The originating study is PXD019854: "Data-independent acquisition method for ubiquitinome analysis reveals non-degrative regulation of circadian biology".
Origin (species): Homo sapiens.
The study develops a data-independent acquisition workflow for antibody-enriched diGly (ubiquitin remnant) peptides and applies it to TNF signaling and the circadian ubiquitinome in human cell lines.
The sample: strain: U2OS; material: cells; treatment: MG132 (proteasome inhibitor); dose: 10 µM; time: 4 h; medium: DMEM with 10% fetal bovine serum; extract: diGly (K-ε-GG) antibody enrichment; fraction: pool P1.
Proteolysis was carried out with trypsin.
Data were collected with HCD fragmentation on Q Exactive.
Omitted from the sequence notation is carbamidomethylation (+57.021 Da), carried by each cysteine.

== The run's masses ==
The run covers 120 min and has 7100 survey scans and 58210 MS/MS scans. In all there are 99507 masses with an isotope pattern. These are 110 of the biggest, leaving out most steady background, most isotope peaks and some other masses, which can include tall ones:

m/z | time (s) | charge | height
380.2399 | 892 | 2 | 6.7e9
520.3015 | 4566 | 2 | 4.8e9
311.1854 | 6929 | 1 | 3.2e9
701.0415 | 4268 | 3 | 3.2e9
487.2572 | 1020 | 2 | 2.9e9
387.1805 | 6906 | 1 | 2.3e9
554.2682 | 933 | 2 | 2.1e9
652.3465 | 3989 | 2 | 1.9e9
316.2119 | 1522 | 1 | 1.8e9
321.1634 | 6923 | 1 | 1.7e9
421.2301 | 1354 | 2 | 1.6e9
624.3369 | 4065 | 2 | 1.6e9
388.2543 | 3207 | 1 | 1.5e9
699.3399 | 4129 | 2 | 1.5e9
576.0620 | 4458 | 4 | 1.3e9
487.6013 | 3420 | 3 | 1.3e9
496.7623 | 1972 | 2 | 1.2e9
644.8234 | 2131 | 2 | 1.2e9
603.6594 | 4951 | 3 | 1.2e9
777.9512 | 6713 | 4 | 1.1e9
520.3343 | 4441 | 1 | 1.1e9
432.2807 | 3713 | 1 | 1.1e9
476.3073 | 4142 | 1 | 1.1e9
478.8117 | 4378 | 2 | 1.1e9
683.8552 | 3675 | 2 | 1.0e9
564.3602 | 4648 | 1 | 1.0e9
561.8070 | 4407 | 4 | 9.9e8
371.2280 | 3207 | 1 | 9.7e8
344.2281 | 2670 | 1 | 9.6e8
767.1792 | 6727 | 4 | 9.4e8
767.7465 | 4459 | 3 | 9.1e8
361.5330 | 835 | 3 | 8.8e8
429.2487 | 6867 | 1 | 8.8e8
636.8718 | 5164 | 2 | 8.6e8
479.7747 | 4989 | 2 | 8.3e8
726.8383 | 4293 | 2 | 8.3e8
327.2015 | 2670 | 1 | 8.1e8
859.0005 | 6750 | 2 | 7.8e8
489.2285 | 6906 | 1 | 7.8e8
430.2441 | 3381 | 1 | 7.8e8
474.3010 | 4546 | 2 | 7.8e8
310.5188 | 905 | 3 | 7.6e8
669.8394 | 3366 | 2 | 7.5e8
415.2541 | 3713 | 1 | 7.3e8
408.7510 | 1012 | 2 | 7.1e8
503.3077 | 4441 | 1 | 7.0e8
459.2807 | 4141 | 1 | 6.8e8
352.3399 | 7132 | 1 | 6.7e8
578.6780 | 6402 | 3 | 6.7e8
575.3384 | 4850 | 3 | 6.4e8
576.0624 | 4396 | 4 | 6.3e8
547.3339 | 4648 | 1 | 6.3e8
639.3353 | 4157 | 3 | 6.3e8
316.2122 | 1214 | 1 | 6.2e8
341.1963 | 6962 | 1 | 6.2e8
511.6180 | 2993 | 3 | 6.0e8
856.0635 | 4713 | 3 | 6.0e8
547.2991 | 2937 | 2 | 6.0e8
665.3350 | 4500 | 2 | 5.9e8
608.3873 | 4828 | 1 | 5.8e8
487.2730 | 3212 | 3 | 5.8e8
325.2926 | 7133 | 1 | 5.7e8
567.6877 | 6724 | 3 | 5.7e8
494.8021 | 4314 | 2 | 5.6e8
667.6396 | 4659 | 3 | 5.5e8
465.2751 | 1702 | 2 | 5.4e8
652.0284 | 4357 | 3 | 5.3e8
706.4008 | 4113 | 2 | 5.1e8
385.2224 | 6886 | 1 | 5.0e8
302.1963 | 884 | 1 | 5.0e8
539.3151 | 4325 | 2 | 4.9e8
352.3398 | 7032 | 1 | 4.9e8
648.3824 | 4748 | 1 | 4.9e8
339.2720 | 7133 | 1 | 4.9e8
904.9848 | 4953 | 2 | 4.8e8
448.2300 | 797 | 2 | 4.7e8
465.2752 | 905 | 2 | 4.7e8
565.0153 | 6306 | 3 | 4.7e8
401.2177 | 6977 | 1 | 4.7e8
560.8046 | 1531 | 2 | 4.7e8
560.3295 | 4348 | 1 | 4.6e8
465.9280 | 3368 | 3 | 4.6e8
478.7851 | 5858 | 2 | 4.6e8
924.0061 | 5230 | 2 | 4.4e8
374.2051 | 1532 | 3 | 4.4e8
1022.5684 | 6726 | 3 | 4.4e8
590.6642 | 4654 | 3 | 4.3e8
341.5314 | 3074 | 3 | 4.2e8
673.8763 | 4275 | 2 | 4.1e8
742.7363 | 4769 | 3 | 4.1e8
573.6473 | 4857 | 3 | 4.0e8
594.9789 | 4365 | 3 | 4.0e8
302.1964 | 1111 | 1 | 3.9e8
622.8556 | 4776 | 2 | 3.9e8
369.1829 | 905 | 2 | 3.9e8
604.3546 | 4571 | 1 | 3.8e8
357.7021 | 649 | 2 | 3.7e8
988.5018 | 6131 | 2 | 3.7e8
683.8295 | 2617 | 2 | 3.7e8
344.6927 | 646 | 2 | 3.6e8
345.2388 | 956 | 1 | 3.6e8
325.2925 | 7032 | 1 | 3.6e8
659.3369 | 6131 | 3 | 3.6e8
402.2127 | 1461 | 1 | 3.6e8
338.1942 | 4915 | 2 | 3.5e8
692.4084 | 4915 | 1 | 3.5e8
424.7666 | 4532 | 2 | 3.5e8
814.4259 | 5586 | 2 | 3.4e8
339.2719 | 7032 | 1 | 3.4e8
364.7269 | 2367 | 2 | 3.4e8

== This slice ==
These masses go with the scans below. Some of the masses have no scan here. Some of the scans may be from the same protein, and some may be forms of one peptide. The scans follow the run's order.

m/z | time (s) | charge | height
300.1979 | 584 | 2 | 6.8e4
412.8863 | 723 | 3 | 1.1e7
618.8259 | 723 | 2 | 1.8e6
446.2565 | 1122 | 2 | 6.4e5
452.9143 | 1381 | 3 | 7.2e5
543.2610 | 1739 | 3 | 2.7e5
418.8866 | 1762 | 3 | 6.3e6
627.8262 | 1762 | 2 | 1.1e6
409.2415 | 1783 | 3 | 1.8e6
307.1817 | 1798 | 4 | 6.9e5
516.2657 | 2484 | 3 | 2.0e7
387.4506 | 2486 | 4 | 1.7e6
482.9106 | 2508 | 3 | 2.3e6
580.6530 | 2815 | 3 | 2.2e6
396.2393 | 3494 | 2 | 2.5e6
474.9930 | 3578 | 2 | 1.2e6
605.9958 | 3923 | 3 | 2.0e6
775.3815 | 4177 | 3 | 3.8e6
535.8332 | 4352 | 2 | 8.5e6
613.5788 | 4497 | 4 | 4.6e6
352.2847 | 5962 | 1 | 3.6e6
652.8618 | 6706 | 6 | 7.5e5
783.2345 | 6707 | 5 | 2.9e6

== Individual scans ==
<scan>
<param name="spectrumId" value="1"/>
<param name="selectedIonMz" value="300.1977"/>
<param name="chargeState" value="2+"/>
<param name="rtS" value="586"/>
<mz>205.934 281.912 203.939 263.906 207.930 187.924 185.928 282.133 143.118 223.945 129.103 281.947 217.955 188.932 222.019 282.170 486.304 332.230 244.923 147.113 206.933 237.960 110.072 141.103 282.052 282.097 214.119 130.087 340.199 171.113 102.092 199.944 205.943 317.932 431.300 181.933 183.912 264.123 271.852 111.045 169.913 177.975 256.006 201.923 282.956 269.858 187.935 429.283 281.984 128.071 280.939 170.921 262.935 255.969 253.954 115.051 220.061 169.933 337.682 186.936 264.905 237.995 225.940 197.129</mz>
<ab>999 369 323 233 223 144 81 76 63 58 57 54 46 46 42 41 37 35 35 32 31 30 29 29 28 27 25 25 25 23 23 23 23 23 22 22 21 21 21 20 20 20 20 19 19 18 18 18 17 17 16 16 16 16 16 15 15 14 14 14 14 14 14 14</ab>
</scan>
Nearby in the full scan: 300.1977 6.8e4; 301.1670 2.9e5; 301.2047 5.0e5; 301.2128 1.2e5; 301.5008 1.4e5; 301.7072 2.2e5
Assignment: unknown

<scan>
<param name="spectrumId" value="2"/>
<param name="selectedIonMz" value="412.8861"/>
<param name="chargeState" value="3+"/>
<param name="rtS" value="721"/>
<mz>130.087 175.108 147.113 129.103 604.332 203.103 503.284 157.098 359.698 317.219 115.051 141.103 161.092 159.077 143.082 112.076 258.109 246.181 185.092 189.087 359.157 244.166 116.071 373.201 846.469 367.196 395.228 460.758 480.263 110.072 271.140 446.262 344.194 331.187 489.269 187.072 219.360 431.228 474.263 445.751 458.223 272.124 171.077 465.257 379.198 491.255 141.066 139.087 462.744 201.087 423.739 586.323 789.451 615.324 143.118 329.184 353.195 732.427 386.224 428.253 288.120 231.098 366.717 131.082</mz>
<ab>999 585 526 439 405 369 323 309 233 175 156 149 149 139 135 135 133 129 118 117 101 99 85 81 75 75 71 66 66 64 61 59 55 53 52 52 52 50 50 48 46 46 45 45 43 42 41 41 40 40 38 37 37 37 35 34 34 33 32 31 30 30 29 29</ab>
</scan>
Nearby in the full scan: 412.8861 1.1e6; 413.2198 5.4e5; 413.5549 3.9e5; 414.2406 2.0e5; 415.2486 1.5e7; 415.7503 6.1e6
Assignment: TTSTK[GG]TGEAVK
ID confidence: confident, 99%
Other contenders: nothing close
From: Scavenger receptor class A member 3 (SCARA3, Q6AZY7)
Fragment assignments: 130.087 is y1-NH3, 175.108 is a2, 147.113 is y1, 129.103 is y1-H2O, 604.332 is y6, 203.103 is b2, 503.284 is y5, 317.219 is y3, 161.092 is internal-TS-CO, 159.077 is internal-TG, 258.109 is internal-GEA, 246.181 is y2, 185.092 is b2-H2O, 189.087 is internal-TS, 359.157 is internal-TGEA, 846.469 is y7, 446.262 is y4, 344.194 is internal-TK[GG], 187.072 is internal-GE, 431.228 is internal-STK[GG], 474.263 is y8++, 272.124 is b3-H2O, 171.077 is internal-TS-H2O, 465.257 is y8-H2O++, 141.066 is internal-TG-H2O, 201.087 is internal-EA, 423.739 is y7++, 586.323 is y6-H2O, 428.253 is y4-H2O, 288.120 is internal-TGE, 131.082 is internal-TG-CO

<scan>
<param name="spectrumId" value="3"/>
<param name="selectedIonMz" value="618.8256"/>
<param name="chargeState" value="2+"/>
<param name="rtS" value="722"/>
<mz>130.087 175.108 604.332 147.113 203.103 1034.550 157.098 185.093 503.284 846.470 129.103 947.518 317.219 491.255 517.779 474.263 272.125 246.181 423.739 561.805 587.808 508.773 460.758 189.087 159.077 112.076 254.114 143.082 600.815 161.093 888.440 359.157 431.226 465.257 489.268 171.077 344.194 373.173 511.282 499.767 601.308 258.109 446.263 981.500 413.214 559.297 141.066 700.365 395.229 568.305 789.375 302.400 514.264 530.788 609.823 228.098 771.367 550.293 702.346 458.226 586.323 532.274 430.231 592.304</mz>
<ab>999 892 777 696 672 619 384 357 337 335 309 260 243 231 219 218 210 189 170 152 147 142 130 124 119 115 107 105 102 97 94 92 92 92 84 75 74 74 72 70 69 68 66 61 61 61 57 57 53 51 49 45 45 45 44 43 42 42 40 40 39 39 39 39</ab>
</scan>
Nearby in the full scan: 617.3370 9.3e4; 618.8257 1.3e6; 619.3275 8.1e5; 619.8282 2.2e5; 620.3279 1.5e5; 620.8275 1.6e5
The same neutral mass as scan 2, in a different charge state and at about the same time. Recurring here: that scan's y2, y3, y4, y5, y6, y7, y7++ and y8++.
Assignment: TTSTK[GG]TGEAVK
ID confidence: confident, 99%
Other contenders: nothing close
From: Scavenger receptor class A member 3 (SCARA3, Q6AZY7)
Fragment assignments: 130.087 is y1-NH3, 175.108 is a2, 604.332 is y6, 147.113 is y1, 203.103 is b2, 1034.550 is y9, 185.093 is b2-H2O, 503.284 is y5, 846.470 is y7, 129.103 is y1-H2O, 947.518 is y8, 317.219 is y3, 517.779 is y9++, 474.263 is y8++, 272.125 is b3-H2O, 246.181 is y2, 423.739 is y7++, 508.773 is y9-H2O++, 189.087 is internal-TS, 159.077 is internal-TG, 161.093 is internal-TS-CO, 359.157 is internal-TGEA, 431.226 is internal-STK[GG], 465.257 is y8-H2O++, 171.077 is internal-TS-H2O, 344.194 is internal-TK[GG], 373.173 is b4-H2O, 258.109 is internal-GEA, 446.263 is y4, 413.214 is internal-STK[GG]-H2O, 559.297 is y10-H2O++, 141.066 is internal-TG-H2O, 568.305 is y10++, 609.823 is parent-H2O++, 586.323 is y6-H2O, 532.274 is internal-TSTK[GG]

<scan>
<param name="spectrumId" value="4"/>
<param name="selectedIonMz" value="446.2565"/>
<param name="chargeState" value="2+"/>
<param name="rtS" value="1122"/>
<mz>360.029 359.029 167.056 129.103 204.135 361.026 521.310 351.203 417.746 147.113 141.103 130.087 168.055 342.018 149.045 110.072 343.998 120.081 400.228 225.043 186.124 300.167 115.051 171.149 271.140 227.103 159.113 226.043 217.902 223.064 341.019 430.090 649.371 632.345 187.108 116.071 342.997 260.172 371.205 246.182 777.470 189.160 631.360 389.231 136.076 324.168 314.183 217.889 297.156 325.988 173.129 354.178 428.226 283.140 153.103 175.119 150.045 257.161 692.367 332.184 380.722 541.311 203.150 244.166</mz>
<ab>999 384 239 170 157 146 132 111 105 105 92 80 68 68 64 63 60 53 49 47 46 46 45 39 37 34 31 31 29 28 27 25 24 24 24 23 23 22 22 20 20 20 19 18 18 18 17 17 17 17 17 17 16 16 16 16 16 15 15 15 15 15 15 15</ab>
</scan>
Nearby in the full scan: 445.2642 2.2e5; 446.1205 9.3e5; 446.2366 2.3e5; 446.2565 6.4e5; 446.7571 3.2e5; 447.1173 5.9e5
Assignment: K[GG]QGIFGK
ID confidence: confident, 99%
Other contenders: nothing close
From: Echinoderm microtubule-associated protein-like 4 (EML4, Q9HC35)
Fragment assignments: 129.103 is y1-H2O, 204.135 is y2, 521.310 is y5, 351.203 is y3, 147.113 is y1, 130.087 is y1-NH3, 120.081 is immonium F, 400.228 is a3, 186.124 is y2-H2O, 649.371 is y6, 632.345 is y6-NH3, 187.108 is y2-NH3, 371.205 is b2, 354.178 is b2-NH3, 428.226 is b3, 541.311 is b4

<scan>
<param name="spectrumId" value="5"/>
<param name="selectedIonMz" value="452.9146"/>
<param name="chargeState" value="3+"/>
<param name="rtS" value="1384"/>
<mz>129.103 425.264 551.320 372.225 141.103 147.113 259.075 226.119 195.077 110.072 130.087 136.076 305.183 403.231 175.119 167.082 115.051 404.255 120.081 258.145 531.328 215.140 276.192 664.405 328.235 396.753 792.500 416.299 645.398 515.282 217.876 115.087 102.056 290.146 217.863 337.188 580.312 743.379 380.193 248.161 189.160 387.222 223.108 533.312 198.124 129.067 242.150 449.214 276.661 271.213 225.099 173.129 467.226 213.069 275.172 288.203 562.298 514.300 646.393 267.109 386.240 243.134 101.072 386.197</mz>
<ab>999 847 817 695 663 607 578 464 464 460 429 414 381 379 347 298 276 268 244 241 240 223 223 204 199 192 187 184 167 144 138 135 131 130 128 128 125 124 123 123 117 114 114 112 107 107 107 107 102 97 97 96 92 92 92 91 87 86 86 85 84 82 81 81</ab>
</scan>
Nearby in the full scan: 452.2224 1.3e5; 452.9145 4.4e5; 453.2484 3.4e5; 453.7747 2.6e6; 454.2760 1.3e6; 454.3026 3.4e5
Assignment: LEHSLYK[GG]PQK
ID confidence: confident, 99%
Other contenders: nothing close
From: BRCA1-A complex subunit Abraxas 1 (ABRAXAS1, Q6UWZ7)
Fragment assignments: 129.103 is y1-H2O, 372.225 is y3, 147.113 is y1, 110.072 is immonium H, 130.087 is y1-NH3, 136.076 is immonium Y, 258.145 is y2-NH3, 215.140 is a2, 102.056 is immonium E, 580.312 is b5, 743.379 is b6, 380.193 is b3, 449.214 is b4-H2O, 467.226 is b4, 275.172 is y2, 562.298 is b5-H2O, 243.134 is b2, 101.072 is immonium Q

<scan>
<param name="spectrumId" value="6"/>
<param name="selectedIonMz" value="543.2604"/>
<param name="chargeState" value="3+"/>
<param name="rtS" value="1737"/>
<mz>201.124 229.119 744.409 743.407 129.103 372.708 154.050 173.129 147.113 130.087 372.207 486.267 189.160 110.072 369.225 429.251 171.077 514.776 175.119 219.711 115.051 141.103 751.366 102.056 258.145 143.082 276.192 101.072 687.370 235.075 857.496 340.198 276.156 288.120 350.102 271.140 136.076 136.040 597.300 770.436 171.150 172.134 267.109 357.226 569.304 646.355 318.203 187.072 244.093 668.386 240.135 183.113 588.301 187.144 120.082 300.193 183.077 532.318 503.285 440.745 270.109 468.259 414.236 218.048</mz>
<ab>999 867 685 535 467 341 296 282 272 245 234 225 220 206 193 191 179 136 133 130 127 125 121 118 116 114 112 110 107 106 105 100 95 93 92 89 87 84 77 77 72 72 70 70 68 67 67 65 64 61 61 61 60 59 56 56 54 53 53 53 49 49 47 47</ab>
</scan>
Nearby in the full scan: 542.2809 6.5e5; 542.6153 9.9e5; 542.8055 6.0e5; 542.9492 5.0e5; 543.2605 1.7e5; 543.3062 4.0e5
Assignment: SM[Oxidation]DATLK[GG]TM[Oxidation]NLEK
ID confidence: fairly confident, 85%
Other contenders: none of these, doubtful, 15%
From: Charged multivesicular body protein 1b (CHMP1B, Q7LBR1)
Fragment assignments: 129.103 is y1-H2O, 147.113 is y1, 130.087 is y1-NH3, 171.077 is b2-CH4SO, 751.366 is y6, 102.056 is immonium E, 258.145 is y2-H2O, 687.370 is y6-CH4SO, 235.075 is b2, 276.156 is y2, 350.102 is b3, 503.285 is y4

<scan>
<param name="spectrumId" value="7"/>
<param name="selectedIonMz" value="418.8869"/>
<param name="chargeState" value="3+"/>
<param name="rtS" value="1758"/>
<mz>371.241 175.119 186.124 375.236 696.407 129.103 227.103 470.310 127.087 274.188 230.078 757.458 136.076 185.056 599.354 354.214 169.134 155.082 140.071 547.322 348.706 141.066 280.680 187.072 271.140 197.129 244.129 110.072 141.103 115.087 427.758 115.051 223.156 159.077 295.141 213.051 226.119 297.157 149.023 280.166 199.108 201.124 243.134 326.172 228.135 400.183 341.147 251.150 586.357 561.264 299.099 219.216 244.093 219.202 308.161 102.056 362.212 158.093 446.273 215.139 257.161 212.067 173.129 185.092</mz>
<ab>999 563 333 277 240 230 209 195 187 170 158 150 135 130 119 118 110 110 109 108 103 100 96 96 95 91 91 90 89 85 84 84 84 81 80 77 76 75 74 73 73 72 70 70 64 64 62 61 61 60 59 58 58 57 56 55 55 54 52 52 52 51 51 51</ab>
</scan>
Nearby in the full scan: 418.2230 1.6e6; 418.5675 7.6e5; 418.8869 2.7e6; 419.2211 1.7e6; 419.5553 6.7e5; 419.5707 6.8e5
Assignment: DNSK[GG]PEVPVR
ID confidence: confident, 99%
Other contenders: nothing close
From: Cyclin-I (CCNI, Q14094)
Fragment assignments: 371.241 is y3, 175.119 is y1, 186.124 is y3++, 696.407 is y6, 227.103 is internal-PE, 470.310 is y4, 274.188 is y2, 230.078 is b2, 599.354 is y5, 354.214 is y3-NH3, 169.134 is internal-VP-CO, 348.706 is y6++, 197.129 is internal-VP, 213.051 is b2-NH3, 199.108 is internal-PE-CO, 326.172 is internal-PEV, 299.099 is b3-H2O, 308.161 is internal-PEV-H2O, 102.056 is immonium E, 158.093 is y1-NH3, 257.161 is y2-NH3, 212.067 is b2-H2O

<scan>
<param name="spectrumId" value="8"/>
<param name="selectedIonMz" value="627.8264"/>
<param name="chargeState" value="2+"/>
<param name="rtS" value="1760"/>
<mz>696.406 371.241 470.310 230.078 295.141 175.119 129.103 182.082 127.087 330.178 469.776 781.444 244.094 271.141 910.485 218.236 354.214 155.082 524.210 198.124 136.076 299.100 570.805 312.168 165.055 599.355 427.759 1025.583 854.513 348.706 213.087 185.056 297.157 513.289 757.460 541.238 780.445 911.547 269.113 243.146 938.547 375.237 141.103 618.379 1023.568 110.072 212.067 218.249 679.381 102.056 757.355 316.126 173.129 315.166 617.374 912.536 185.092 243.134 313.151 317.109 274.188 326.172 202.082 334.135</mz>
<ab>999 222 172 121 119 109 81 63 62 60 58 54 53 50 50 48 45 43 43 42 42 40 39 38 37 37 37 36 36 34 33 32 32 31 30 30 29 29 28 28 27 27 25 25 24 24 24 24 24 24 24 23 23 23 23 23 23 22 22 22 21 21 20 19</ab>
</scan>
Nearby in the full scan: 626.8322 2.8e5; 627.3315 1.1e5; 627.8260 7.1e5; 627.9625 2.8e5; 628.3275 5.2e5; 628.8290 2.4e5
The same neutral mass as scan 7, in a different charge state and at about the same time. The peaks in common include that scan's b2, y1, y2, y3, y4, y5, y6 and y6++.
Assignment: DNSK[GG]PEVPVR
ID confidence: confident, 99%
Other contenders: nothing close
From: Cyclin-I (CCNI, Q14094)
Fragment assignments: 696.406 is y6, 371.241 is y3, 470.310 is y4, 230.078 is b2, 175.119 is y1, 330.178 is internal-SK[GG], 469.776 is y7++, 354.214 is y3-NH3, 299.100 is b3-H2O, 312.168 is internal-SK[GG]-H2O, 599.355 is y5, 1025.583 is y8, 348.706 is y6++, 513.289 is y8++, 541.238 is b4-H2O, 938.547 is y7, 212.067 is b2-H2O, 679.381 is y6-NH3, 102.056 is immonium E, 317.109 is b3, 274.188 is y2, 326.172 is internal-PEV, 202.082 is a2

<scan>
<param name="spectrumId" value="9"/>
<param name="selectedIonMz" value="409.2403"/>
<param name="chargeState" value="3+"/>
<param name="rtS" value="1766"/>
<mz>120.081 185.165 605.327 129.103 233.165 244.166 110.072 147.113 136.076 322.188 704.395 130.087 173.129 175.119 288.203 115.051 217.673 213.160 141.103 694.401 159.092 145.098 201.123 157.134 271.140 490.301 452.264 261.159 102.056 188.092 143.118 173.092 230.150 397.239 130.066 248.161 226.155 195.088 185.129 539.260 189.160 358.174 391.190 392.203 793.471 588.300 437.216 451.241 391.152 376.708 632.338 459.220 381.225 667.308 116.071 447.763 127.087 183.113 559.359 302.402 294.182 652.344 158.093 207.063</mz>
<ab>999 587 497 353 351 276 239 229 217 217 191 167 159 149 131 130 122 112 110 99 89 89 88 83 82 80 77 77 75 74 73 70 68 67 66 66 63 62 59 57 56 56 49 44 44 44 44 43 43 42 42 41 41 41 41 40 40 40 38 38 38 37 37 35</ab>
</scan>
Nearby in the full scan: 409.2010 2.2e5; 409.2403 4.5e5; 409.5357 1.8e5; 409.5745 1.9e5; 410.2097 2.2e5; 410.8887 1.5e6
Assignment: FLATVK[GG]AHPK
ID confidence: confident, 99%
Other contenders: nothing close
From: Cyclin-I (CCNI, Q14094)
Fragment assignments: 120.081 is immonium F, 129.103 is y1-H2O, 233.165 is a2, 244.166 is y2, 110.072 is immonium H, 147.113 is y1, 130.087 is y1-NH3, 694.401 is y5, 452.264 is y4, 261.159 is b2, 397.239 is y6++, 226.155 is y2-H2O, 793.471 is y6, 451.241 is internal-K[GG]AH, 381.225 is y3, 447.763 is y7++

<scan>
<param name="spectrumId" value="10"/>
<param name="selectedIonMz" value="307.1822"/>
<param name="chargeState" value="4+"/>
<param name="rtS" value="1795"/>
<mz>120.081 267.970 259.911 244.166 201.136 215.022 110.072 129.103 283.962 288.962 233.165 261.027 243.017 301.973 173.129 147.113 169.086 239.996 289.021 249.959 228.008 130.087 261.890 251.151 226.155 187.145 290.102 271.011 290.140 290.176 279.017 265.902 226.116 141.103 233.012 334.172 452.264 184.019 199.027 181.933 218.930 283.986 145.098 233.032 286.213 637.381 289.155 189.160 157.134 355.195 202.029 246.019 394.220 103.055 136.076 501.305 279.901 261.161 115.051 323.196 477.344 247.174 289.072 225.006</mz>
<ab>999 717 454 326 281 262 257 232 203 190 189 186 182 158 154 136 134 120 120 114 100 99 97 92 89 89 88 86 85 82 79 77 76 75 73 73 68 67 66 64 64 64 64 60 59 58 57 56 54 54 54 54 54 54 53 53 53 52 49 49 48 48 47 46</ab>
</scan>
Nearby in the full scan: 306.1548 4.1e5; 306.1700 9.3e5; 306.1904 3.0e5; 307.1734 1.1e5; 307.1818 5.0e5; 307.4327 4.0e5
Same neutral mass as scan 9, at another charge and at about the same time. Recurring here: that scan's b2, y1, y2 and y4.
Assignment: FLATVK[GG]AHPK
ID confidence: fairly confident, 90%
Other contenders: nothing close
From: Cyclin-I (CCNI, Q14094)
Fragment assignments: 120.081 is immonium F, 244.166 is y2, 110.072 is immonium H, 129.103 is y1-H2O, 233.165 is a2, 147.113 is y1, 130.087 is y1-NH3, 226.155 is y2-H2O, 452.264 is y4, 261.161 is b2

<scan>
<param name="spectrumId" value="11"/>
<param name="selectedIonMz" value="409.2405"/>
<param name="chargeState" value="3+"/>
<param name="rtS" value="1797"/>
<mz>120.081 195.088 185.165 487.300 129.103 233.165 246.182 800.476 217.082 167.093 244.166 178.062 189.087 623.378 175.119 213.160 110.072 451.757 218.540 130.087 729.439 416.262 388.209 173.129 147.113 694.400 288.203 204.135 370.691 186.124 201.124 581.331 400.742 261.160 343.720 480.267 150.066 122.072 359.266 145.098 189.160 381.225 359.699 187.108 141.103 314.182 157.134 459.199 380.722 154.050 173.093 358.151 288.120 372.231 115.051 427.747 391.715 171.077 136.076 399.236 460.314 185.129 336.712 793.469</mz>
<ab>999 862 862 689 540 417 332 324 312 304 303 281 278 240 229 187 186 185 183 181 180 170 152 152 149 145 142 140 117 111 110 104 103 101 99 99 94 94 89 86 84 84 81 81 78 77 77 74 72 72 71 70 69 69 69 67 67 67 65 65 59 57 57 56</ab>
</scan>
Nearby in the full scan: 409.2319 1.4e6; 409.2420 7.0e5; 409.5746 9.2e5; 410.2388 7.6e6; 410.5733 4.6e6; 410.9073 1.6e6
The same neutral mass as scan 10, at another charge and at about the same time. Shared peaks include that scan's b2, y1 and y2.
Assignment: FLATVK[GG]AHPK
ID confidence: confident, 99%
Other contenders: nothing close
From: Cyclin-I (CCNI, Q14094)
Fragment assignments: 120.081 is immonium F, 129.103 is y1-H2O, 233.165 is a2, 244.166 is y2, 110.072 is immonium H, 130.087 is y1-NH3, 147.113 is y1, 694.400 is y5, 261.160 is b2, 381.225 is y3, 793.469 is y6

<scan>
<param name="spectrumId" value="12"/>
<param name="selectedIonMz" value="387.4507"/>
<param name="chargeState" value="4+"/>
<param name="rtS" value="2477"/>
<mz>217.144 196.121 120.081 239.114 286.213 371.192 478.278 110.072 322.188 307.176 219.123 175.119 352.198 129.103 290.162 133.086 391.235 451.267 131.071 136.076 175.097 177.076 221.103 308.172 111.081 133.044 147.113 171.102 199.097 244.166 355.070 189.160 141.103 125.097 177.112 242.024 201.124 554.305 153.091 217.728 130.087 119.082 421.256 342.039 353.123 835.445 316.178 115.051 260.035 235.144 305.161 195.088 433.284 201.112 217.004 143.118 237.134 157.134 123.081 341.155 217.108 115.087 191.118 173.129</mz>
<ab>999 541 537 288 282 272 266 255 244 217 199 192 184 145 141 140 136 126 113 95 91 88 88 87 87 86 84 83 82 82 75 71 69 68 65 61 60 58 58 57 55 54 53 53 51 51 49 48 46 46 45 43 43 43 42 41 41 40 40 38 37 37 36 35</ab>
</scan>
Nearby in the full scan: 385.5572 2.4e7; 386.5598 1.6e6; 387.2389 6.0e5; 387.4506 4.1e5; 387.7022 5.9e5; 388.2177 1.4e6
Assignment: HTLVTCDK[GG]GVFR
ID confidence: confident, 99%
Other contenders: nothing close
From: Cyclin-I (CCNI, Q14094)
Fragment assignments: 120.081 is immonium F, 239.114 is b2, 478.278 is y4, 110.072 is immonium H, 322.188 is y2, 175.119 is y1, 352.198 is b3, 451.267 is b4, 221.103 is b2-H2O, 133.044 is immonium C(cam), 421.256 is y3, 835.445 is y6, 305.161 is y2-NH3

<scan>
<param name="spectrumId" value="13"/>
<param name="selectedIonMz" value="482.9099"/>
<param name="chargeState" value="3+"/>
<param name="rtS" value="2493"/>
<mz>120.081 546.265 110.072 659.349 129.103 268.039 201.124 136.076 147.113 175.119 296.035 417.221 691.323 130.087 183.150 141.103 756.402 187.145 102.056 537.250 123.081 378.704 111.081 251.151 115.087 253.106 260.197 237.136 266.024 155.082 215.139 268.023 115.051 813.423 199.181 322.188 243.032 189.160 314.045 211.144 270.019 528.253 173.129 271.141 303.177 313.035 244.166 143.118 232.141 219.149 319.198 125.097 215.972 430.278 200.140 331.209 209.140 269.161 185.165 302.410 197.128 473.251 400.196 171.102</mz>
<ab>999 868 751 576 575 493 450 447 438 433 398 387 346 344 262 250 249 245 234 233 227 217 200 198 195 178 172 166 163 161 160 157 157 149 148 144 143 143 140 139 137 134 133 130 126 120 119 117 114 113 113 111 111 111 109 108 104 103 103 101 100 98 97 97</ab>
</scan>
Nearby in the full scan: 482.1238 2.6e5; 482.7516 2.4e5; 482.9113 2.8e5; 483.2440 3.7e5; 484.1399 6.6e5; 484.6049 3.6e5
Assignment: M[Oxidation]K[GG]FPGPLENQR
ID confidence: confident, 99%
Other contenders: nothing close
From: Cyclin-I (CCNI, Q14094)
Fragment assignments: 120.081 is immonium F, 546.265 is y4, 659.349 is y5, 175.119 is y1, 417.221 is y3, 691.323 is b5, 756.402 is y6, 102.056 is immonium E, 537.250 is b3, 378.704 is y6++, 813.423 is y7, 528.253 is y4-H2O, 303.177 is y2, 473.251 is b3-CH4SO, 400.196 is y3-NH3

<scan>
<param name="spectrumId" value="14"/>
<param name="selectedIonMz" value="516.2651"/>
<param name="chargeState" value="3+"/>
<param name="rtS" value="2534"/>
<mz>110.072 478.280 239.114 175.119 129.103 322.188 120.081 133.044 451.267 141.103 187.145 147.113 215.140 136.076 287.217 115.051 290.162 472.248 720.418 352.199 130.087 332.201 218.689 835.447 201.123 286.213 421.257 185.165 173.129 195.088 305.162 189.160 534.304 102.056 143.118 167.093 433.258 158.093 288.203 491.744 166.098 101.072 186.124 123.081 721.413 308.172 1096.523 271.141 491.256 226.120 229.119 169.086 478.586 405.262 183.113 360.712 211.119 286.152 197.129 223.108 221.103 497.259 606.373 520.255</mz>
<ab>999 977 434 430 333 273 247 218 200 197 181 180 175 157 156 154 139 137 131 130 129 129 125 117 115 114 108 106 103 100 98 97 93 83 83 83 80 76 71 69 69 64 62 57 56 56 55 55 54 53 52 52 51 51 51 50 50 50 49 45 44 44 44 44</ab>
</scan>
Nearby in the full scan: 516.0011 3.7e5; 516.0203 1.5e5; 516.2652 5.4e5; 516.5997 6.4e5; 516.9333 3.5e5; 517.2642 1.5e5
The same neutral mass as scan 12, in a different charge state. The peaks in common include scan 12's b2, b3, b4, y1, y2, y3, y4 and y6.
Assignment: HTLVTCDK[GG]GVFR
ID confidence: confident, 99%
Other contenders: nothing close
From: Cyclin-I (CCNI, Q14094)
Fragment assignments: 110.072 is immonium H, 478.280 is y4, 239.114 is b2, 175.119 is y1, 322.188 is y2, 120.081 is immonium F, 133.044 is immonium C(cam), 451.267 is b4, 187.145 is internal-TL-CO, 215.140 is internal-TL, 720.418 is y5, 352.199 is b3, 835.447 is y6, 201.123 is internal-VT, 421.257 is y3, 173.129 is internal-VT-CO, 305.162 is y2-NH3, 534.304 is b5-H2O, 433.258 is b4-H2O, 158.093 is y1-NH3, 1096.523 is y8, 183.113 is internal-VT-H2O, 360.712 is y5++, 211.119 is a2, 197.129 is internal-TL-H2O, 221.103 is b2-H2O

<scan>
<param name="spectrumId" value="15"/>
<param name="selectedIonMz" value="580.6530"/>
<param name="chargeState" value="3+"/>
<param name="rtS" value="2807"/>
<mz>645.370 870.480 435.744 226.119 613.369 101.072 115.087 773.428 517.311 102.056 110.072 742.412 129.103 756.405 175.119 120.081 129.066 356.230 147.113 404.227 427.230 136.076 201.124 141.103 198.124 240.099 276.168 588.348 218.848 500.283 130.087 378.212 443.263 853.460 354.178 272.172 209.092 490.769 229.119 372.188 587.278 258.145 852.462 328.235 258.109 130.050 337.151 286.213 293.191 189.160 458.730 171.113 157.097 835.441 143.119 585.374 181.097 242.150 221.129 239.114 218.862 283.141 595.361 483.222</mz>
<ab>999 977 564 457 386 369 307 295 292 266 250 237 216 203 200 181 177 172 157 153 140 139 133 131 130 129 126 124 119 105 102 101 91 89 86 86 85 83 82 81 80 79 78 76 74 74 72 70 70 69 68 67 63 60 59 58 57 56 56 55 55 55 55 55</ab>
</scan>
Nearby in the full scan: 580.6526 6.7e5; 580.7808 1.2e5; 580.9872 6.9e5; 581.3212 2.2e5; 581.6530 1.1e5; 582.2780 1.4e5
Assignment: K[GG]LSGLEQPQGALQTR
ID confidence: confident, 99%
Other contenders: nothing close
From: WD repeat-containing protein 74 (WDR74, Q6RFH5)
Fragment assignments: 645.370 is y6, 870.480 is parent++, 226.119 is internal-QP, 613.369 is b5, 101.072 is immonium Q, 773.428 is y7, 517.311 is y4, 102.056 is immonium E, 742.412 is b6, 756.405 is y7-NH3, 175.119 is y1, 129.066 is internal-GA, 356.230 is b2, 404.227 is y3, 427.230 is b7-NH3++, 201.124 is internal-LS, 198.124 is internal-QP-CO, 240.099 is internal-EQ-H2O, 276.168 is y2, 588.348 is y5, 500.283 is b4, 378.212 is y7-H2O++, 443.263 is b3, 853.460 is y8-NH3, 354.178 is internal-QPQ, 490.769 is y9-H2O++, 258.145 is internal-LSG, 852.462 is b7-H2O, 328.235 is a2, 258.109 is internal-EQ, 171.113 is internal-GL, 143.119 is internal-GL-CO, 585.374 is a5, 242.150 is internal-LQ, 283.141 is internal-PQG, 595.361 is b5-H2O, 483.222 is internal-EQPQ

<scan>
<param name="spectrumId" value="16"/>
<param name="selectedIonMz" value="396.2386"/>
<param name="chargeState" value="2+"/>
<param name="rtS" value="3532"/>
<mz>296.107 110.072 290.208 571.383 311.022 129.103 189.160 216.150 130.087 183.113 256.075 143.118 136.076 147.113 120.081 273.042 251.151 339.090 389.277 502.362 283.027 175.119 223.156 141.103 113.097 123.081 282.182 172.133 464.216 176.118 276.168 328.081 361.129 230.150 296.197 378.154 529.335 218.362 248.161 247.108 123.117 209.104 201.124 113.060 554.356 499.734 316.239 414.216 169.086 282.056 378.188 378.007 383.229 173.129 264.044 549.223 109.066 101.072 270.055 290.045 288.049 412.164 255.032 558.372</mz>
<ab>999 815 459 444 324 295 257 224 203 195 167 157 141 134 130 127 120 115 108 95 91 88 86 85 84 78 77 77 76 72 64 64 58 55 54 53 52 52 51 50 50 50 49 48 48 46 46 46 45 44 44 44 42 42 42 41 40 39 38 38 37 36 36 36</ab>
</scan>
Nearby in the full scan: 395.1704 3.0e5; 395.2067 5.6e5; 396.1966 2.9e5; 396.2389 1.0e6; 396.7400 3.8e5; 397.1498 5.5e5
Assignment: none found

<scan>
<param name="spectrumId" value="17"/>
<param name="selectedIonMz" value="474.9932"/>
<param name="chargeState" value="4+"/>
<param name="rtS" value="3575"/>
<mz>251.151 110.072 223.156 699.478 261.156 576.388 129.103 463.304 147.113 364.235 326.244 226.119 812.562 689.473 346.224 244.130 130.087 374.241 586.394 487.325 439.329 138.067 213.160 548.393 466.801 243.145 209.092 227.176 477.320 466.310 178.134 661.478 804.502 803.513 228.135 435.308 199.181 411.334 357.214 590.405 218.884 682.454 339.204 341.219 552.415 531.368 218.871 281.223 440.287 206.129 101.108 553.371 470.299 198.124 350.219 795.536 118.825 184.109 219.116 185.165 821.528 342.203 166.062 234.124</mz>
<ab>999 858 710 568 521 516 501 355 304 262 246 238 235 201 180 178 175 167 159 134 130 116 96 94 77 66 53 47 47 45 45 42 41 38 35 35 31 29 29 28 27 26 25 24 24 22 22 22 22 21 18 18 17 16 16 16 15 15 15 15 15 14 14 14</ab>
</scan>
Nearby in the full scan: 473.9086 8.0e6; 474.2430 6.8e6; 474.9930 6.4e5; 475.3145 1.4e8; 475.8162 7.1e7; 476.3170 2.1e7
Assignment: unassigned
A peptide near this m/z would explain some peaks: HLIVLINK, charge 2, m/z 475.31; its peaks: 147.113 is y1, 251.151 is b2, 261.156 is y2, 364.235 is b3, 374.241 is y3, 463.304 is b4, 487.325 is y4, 576.388 is b5, 586.394 is y5, 689.473 is b6, 699.478 is y6, 803.513 is b7, 812.562 is y7

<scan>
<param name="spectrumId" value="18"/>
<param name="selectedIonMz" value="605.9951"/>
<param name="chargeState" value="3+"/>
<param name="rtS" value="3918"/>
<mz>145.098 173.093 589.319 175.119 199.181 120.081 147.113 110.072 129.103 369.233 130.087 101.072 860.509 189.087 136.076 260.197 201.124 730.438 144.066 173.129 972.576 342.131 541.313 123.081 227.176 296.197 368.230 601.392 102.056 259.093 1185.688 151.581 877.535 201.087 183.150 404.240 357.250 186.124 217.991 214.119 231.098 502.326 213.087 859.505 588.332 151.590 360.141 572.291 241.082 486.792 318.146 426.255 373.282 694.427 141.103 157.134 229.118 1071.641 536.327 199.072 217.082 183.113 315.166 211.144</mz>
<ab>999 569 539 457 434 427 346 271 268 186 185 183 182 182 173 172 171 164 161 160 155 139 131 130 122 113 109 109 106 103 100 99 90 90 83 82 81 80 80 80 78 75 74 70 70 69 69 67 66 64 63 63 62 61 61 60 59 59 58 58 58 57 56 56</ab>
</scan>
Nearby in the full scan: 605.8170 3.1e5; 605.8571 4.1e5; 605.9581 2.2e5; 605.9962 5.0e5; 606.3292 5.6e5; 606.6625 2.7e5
Assignment: TAEETVNVK[GG]EVEIIK
ID confidence: confident, 99%
Other contenders: nothing close
From: WD repeat-containing protein 47 (WDR47, O94967)
Fragment assignments: 145.098 is a2, 173.093 is b2, 147.113 is y1, 129.103 is y1-H2O, 130.087 is y1-NH3, 260.197 is y2, 730.438 is y6, 972.576 is y7, 342.131 is internal-EET-H2O, 601.392 is y5, 102.056 is immonium E, 1185.688 is y9, 502.326 is y4, 360.141 is internal-EET, 486.792 is y7++, 373.282 is y3, 1071.641 is y8, 536.327 is y8++, 315.166 is internal-TVN

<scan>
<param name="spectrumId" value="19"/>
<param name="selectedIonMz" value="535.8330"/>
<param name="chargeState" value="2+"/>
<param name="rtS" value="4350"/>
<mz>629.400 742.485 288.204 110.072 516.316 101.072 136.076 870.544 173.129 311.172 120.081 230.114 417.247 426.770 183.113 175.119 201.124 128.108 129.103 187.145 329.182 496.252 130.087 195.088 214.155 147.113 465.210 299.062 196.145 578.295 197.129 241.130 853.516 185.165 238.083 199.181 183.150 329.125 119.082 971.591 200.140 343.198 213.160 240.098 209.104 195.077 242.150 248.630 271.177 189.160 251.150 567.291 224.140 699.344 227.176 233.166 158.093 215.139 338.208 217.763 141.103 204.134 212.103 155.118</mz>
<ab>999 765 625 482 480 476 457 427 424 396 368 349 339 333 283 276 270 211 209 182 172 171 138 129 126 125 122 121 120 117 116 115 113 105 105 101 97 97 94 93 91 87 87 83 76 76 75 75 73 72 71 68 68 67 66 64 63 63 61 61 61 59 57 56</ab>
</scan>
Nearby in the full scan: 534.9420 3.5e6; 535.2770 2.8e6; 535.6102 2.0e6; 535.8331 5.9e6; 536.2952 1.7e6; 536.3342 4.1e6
Assignment: VTQILVELR
ID confidence: confident, 99%
Other contenders: nothing close
From: Coiled-coil domain-containing protein 186 (CCDC186, Q7Z3E2)
Fragment assignments: 629.400 is y5, 742.485 is y6, 288.204 is y2, 516.316 is y4, 101.072 is immonium Q, 870.544 is y7, 173.129 is a2, 311.172 is b3-H2O, 230.114 is internal-TQ, 417.247 is y3, 426.770 is y7-H2O++, 183.113 is b2-H2O, 175.119 is y1, 201.124 is b2, 329.182 is b3, 214.155 is internal-QI-CO, 853.516 is y7-NH3, 185.165 is internal-LV-CO, 199.181 is internal-IL-CO, 971.591 is y8, 343.198 is internal-TQI, 213.160 is internal-LV, 242.150 is internal-QI, 271.177 is y2-NH3, 227.176 is internal-IL, 158.093 is y1-NH3, 212.103 is internal-TQ-H2O

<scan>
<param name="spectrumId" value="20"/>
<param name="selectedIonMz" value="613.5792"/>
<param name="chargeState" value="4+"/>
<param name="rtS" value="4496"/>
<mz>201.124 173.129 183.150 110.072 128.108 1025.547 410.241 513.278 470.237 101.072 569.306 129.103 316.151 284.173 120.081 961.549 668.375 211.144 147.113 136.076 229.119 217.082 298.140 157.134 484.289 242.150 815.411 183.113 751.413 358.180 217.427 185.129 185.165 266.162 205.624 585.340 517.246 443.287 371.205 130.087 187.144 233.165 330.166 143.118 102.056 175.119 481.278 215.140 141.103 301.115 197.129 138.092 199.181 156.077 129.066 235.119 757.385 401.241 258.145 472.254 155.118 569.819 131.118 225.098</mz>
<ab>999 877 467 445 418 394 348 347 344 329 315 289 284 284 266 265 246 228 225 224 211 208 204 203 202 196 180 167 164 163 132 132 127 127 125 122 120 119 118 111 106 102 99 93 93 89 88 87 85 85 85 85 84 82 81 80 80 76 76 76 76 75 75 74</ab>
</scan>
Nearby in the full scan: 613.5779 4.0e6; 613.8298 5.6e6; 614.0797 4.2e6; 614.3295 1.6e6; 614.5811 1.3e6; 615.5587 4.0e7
Assignment: VTDLQGDLTK[GG]QLPIM[Oxidation]VVGEHK
ID confidence: confident, 99%
Other contenders: nothing close
From: WD repeat-containing protein 47 (WDR47, O94967)
Fragment assignments: 201.124 is b2, 173.129 is a2, 183.150 is internal-LP-CO, 110.072 is immonium H, 1025.547 is y9, 513.278 is y9++, 470.237 is y4, 101.072 is immonium Q, 569.306 is y5, 129.103 is y1-H2O, 316.151 is b3, 284.173 is y2, 961.549 is y9-CH4SO, 668.375 is y6, 211.144 is internal-LP, 147.113 is y1, 229.119 is internal-DL, 217.082 is internal-TD, 298.140 is b3-H2O, 484.289 is internal-K[GG]QL, 242.150 is internal-LQ, 815.411 is y7, 183.113 is b2-H2O, 751.413 is y7-CH4SO, 358.180 is internal-PIM[Oxidation], 266.162 is y2-H2O, 585.340 is internal-LTK[GG]Q, 371.205 is internal-K[GG]Q, 130.087 is y1-NH3, 187.144 is internal-LT-CO, 330.166 is internal-TDL, 102.056 is immonium E, 481.278 is y9-CH4SO++, 215.140 is internal-LT, 301.115 is internal-QGD, 197.129 is internal-LT-H2O, 472.254 is internal-TK[GG]Q, 569.819 is y10++

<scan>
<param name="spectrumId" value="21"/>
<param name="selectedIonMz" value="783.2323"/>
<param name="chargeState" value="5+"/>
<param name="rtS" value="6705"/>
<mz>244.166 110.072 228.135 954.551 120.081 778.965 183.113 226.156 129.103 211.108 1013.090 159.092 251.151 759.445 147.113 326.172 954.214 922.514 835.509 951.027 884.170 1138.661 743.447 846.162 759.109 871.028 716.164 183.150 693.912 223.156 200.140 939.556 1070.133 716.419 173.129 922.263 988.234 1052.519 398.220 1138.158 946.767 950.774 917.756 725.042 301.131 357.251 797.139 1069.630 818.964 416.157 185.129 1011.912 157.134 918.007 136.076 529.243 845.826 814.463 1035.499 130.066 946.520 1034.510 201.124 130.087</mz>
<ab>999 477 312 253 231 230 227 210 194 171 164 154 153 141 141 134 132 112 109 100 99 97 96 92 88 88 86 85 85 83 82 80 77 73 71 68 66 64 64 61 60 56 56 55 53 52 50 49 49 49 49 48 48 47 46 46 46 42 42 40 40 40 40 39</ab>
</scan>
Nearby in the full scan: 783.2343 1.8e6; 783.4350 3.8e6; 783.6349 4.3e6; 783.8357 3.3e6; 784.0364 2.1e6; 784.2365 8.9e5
Assignment: LNWDLHTATPLDFLHIFHAIAVSTRPQLLFSLPK
ID confidence: confident, 99%
Other contenders: nothing close
From: Cyclin-I (CCNI, Q14094)
Fragment assignments: 244.166 is y2, 110.072 is immonium H, 228.135 is b2, 954.551 is y25+++ isotope, 120.081 is immonium F, 778.965 is y14++, 183.113 is internal-SL-H2O, 226.156 is y2-H2O, 129.103 is y1-H2O, 211.108 is b2-NH3, 1013.090 is y18++, 159.092 is immonium W, 251.151 is internal-LH, 759.445 is y20+++ isotope, 147.113 is y1, 326.172 is internal-PLD, 954.214 is y25+++, 835.509 is y15++, 884.170 is y23+++, 1138.661 is y20++ isotope, 743.447 is y13++, 846.162 is y22+++ isotope, 759.109 is y20+++, 871.028 is y16++, 693.912 is y12++, 223.156 is internal-LH-CO, 200.140 is a2, 939.556 is y17++, 1070.133 is y19++ isotope, 173.129 is internal-SL-CO, 1052.519 is b9, 398.220 is internal-FLH, 1138.158 is y20++, 301.131 is internal-NW, 357.251 is y3, 1069.630 is y19++, 416.157 is internal-NWD, 185.129 is internal-AI, 157.134 is internal-AI-CO, 529.243 is b4, 845.826 is y22+++, 1035.499 is b9-NH3, 1034.510 is b9-H2O, 201.124 is internal-SL, 130.087 is y1-NH3

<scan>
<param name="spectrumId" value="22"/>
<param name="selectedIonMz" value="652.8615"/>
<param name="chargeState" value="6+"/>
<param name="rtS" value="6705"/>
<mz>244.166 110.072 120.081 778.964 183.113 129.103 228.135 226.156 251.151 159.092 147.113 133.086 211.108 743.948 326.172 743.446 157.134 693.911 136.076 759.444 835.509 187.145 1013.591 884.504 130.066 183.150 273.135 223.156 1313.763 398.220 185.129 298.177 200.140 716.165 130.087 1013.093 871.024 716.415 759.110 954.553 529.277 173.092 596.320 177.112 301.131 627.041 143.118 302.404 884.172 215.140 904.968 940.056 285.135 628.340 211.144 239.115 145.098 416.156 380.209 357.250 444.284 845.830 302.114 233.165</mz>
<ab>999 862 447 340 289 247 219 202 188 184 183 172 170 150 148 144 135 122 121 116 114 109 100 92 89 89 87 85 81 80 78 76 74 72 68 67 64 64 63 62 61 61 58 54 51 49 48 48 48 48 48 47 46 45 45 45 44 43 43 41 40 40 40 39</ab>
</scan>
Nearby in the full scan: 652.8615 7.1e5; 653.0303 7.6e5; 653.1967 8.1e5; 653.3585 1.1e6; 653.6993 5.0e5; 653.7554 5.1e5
The same neutral mass as scan 21, at another charge and at about the same time. The peaks in common include that scan's y13++, y14++, y15++, y16++, y18++, y20+++, y22+++ and y23+++.
Assignment: LNWDLHTATPLDFLHIFHAIAVSTRPQLLFSLPK
ID confidence: fairly confident, 90%
Other contenders: nothing close
From: Cyclin-I (CCNI, Q14094)
Fragment assignments: 244.166 is y2, 110.072 is immonium H, 120.081 is immonium F, 778.964 is y14++, 129.103 is y1-H2O, 228.135 is b2, 226.156 is y2-H2O, 251.151 is internal-LH, 159.092 is immonium W, 147.113 is y1, 211.108 is b2-NH3, 743.948 is y13++ isotope, 326.172 is internal-PLD, 743.446 is y13++, 157.134 is internal-AI-CO, 693.911 is y12++, 759.444 is y20+++ isotope, 835.509 is y15++, 1013.591 is y18++ isotope, 884.504 is y23+++ isotope, 183.150 is internal-PL-CO, 273.135 is internal-NW-CO, 223.156 is internal-LH-CO, 398.220 is internal-FLH, 185.129 is internal-AI, 298.177 is internal-SLP, 200.140 is a2, 130.087 is y1-NH3, 1013.093 is y18++, 871.024 is y16++, 759.110 is y20+++, 173.092 is internal-TA, 301.131 is internal-NW, 884.172 is y23+++, 285.135 is internal-FH, 211.144 is internal-PL, 239.115 is internal-HT, 145.098 is internal-TA-CO, 416.156 is internal-NWD, 357.250 is y3, 444.284 is y4, 845.830 is y22+++, 302.114 is internal-WD

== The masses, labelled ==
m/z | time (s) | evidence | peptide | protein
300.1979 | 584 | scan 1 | unknown | -
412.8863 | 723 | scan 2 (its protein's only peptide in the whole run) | TTSTK[GG]TGEAVK | SCARA3 (rests on one peptide)
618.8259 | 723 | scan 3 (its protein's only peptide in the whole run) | TTSTK[GG]TGEAVK | SCARA3 (rests on one peptide)
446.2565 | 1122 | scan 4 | K[GG]QGIFGK | EML4
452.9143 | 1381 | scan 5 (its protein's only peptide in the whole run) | LEHSLYK[GG]PQK | ABRAXAS1 (rests on one peptide)
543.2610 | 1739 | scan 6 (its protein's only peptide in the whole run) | SM[Oxidation]DATLK[GG]TM[Oxidation]NLEK | CHMP1B (rests on one peptide)
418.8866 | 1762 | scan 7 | DNSK[GG]PEVPVR | CCNI
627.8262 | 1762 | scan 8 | DNSK[GG]PEVPVR | CCNI
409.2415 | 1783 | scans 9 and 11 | FLATVK[GG]AHPK | CCNI
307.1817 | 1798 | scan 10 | FLATVK[GG]AHPK | CCNI
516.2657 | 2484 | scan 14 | HTLVTCDK[GG]GVFR | CCNI
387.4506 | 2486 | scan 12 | HTLVTCDK[GG]GVFR | CCNI
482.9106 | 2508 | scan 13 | M[Oxidation]K[GG]FPGPLENQR | CCNI
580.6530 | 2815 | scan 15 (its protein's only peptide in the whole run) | K[GG]LSGLEQPQGALQTR | WDR74 (rests on one peptide)
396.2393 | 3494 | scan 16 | unknown | -
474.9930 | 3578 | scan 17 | unknown | -
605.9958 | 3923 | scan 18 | TAEETVNVK[GG]EVEIIK | WDR47
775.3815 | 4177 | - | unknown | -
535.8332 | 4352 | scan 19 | VTQILVELR | CCDC186
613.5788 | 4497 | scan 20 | VTDLQGDLTK[GG]QLPIM[Oxidation]VVGEHK | WDR47
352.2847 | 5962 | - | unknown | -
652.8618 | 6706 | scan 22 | LNWDLHTATPLDFLHIFHAIAVSTRPQLLFSLPK | CCNI
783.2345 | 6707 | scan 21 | LNWDLHTATPLDFLHIFHAIAVSTRPQLLFSLPK | CCNI

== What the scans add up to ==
- Scans 7, 8, 9, 10, 11, 12, 13, 14, 21 and 22: 5 peptides of Cyclin-I (CCNI, Q14094). These scans cover residues 1-11, 76-85, 138-171, 267-278 and 292-301 of its 377 residues.
- Scans 18 and 20: 2 peptides of WD repeat-containing protein 47 (WDR47, O94967). These scans cover residues 2-16 and 868-888 of its 919 residues.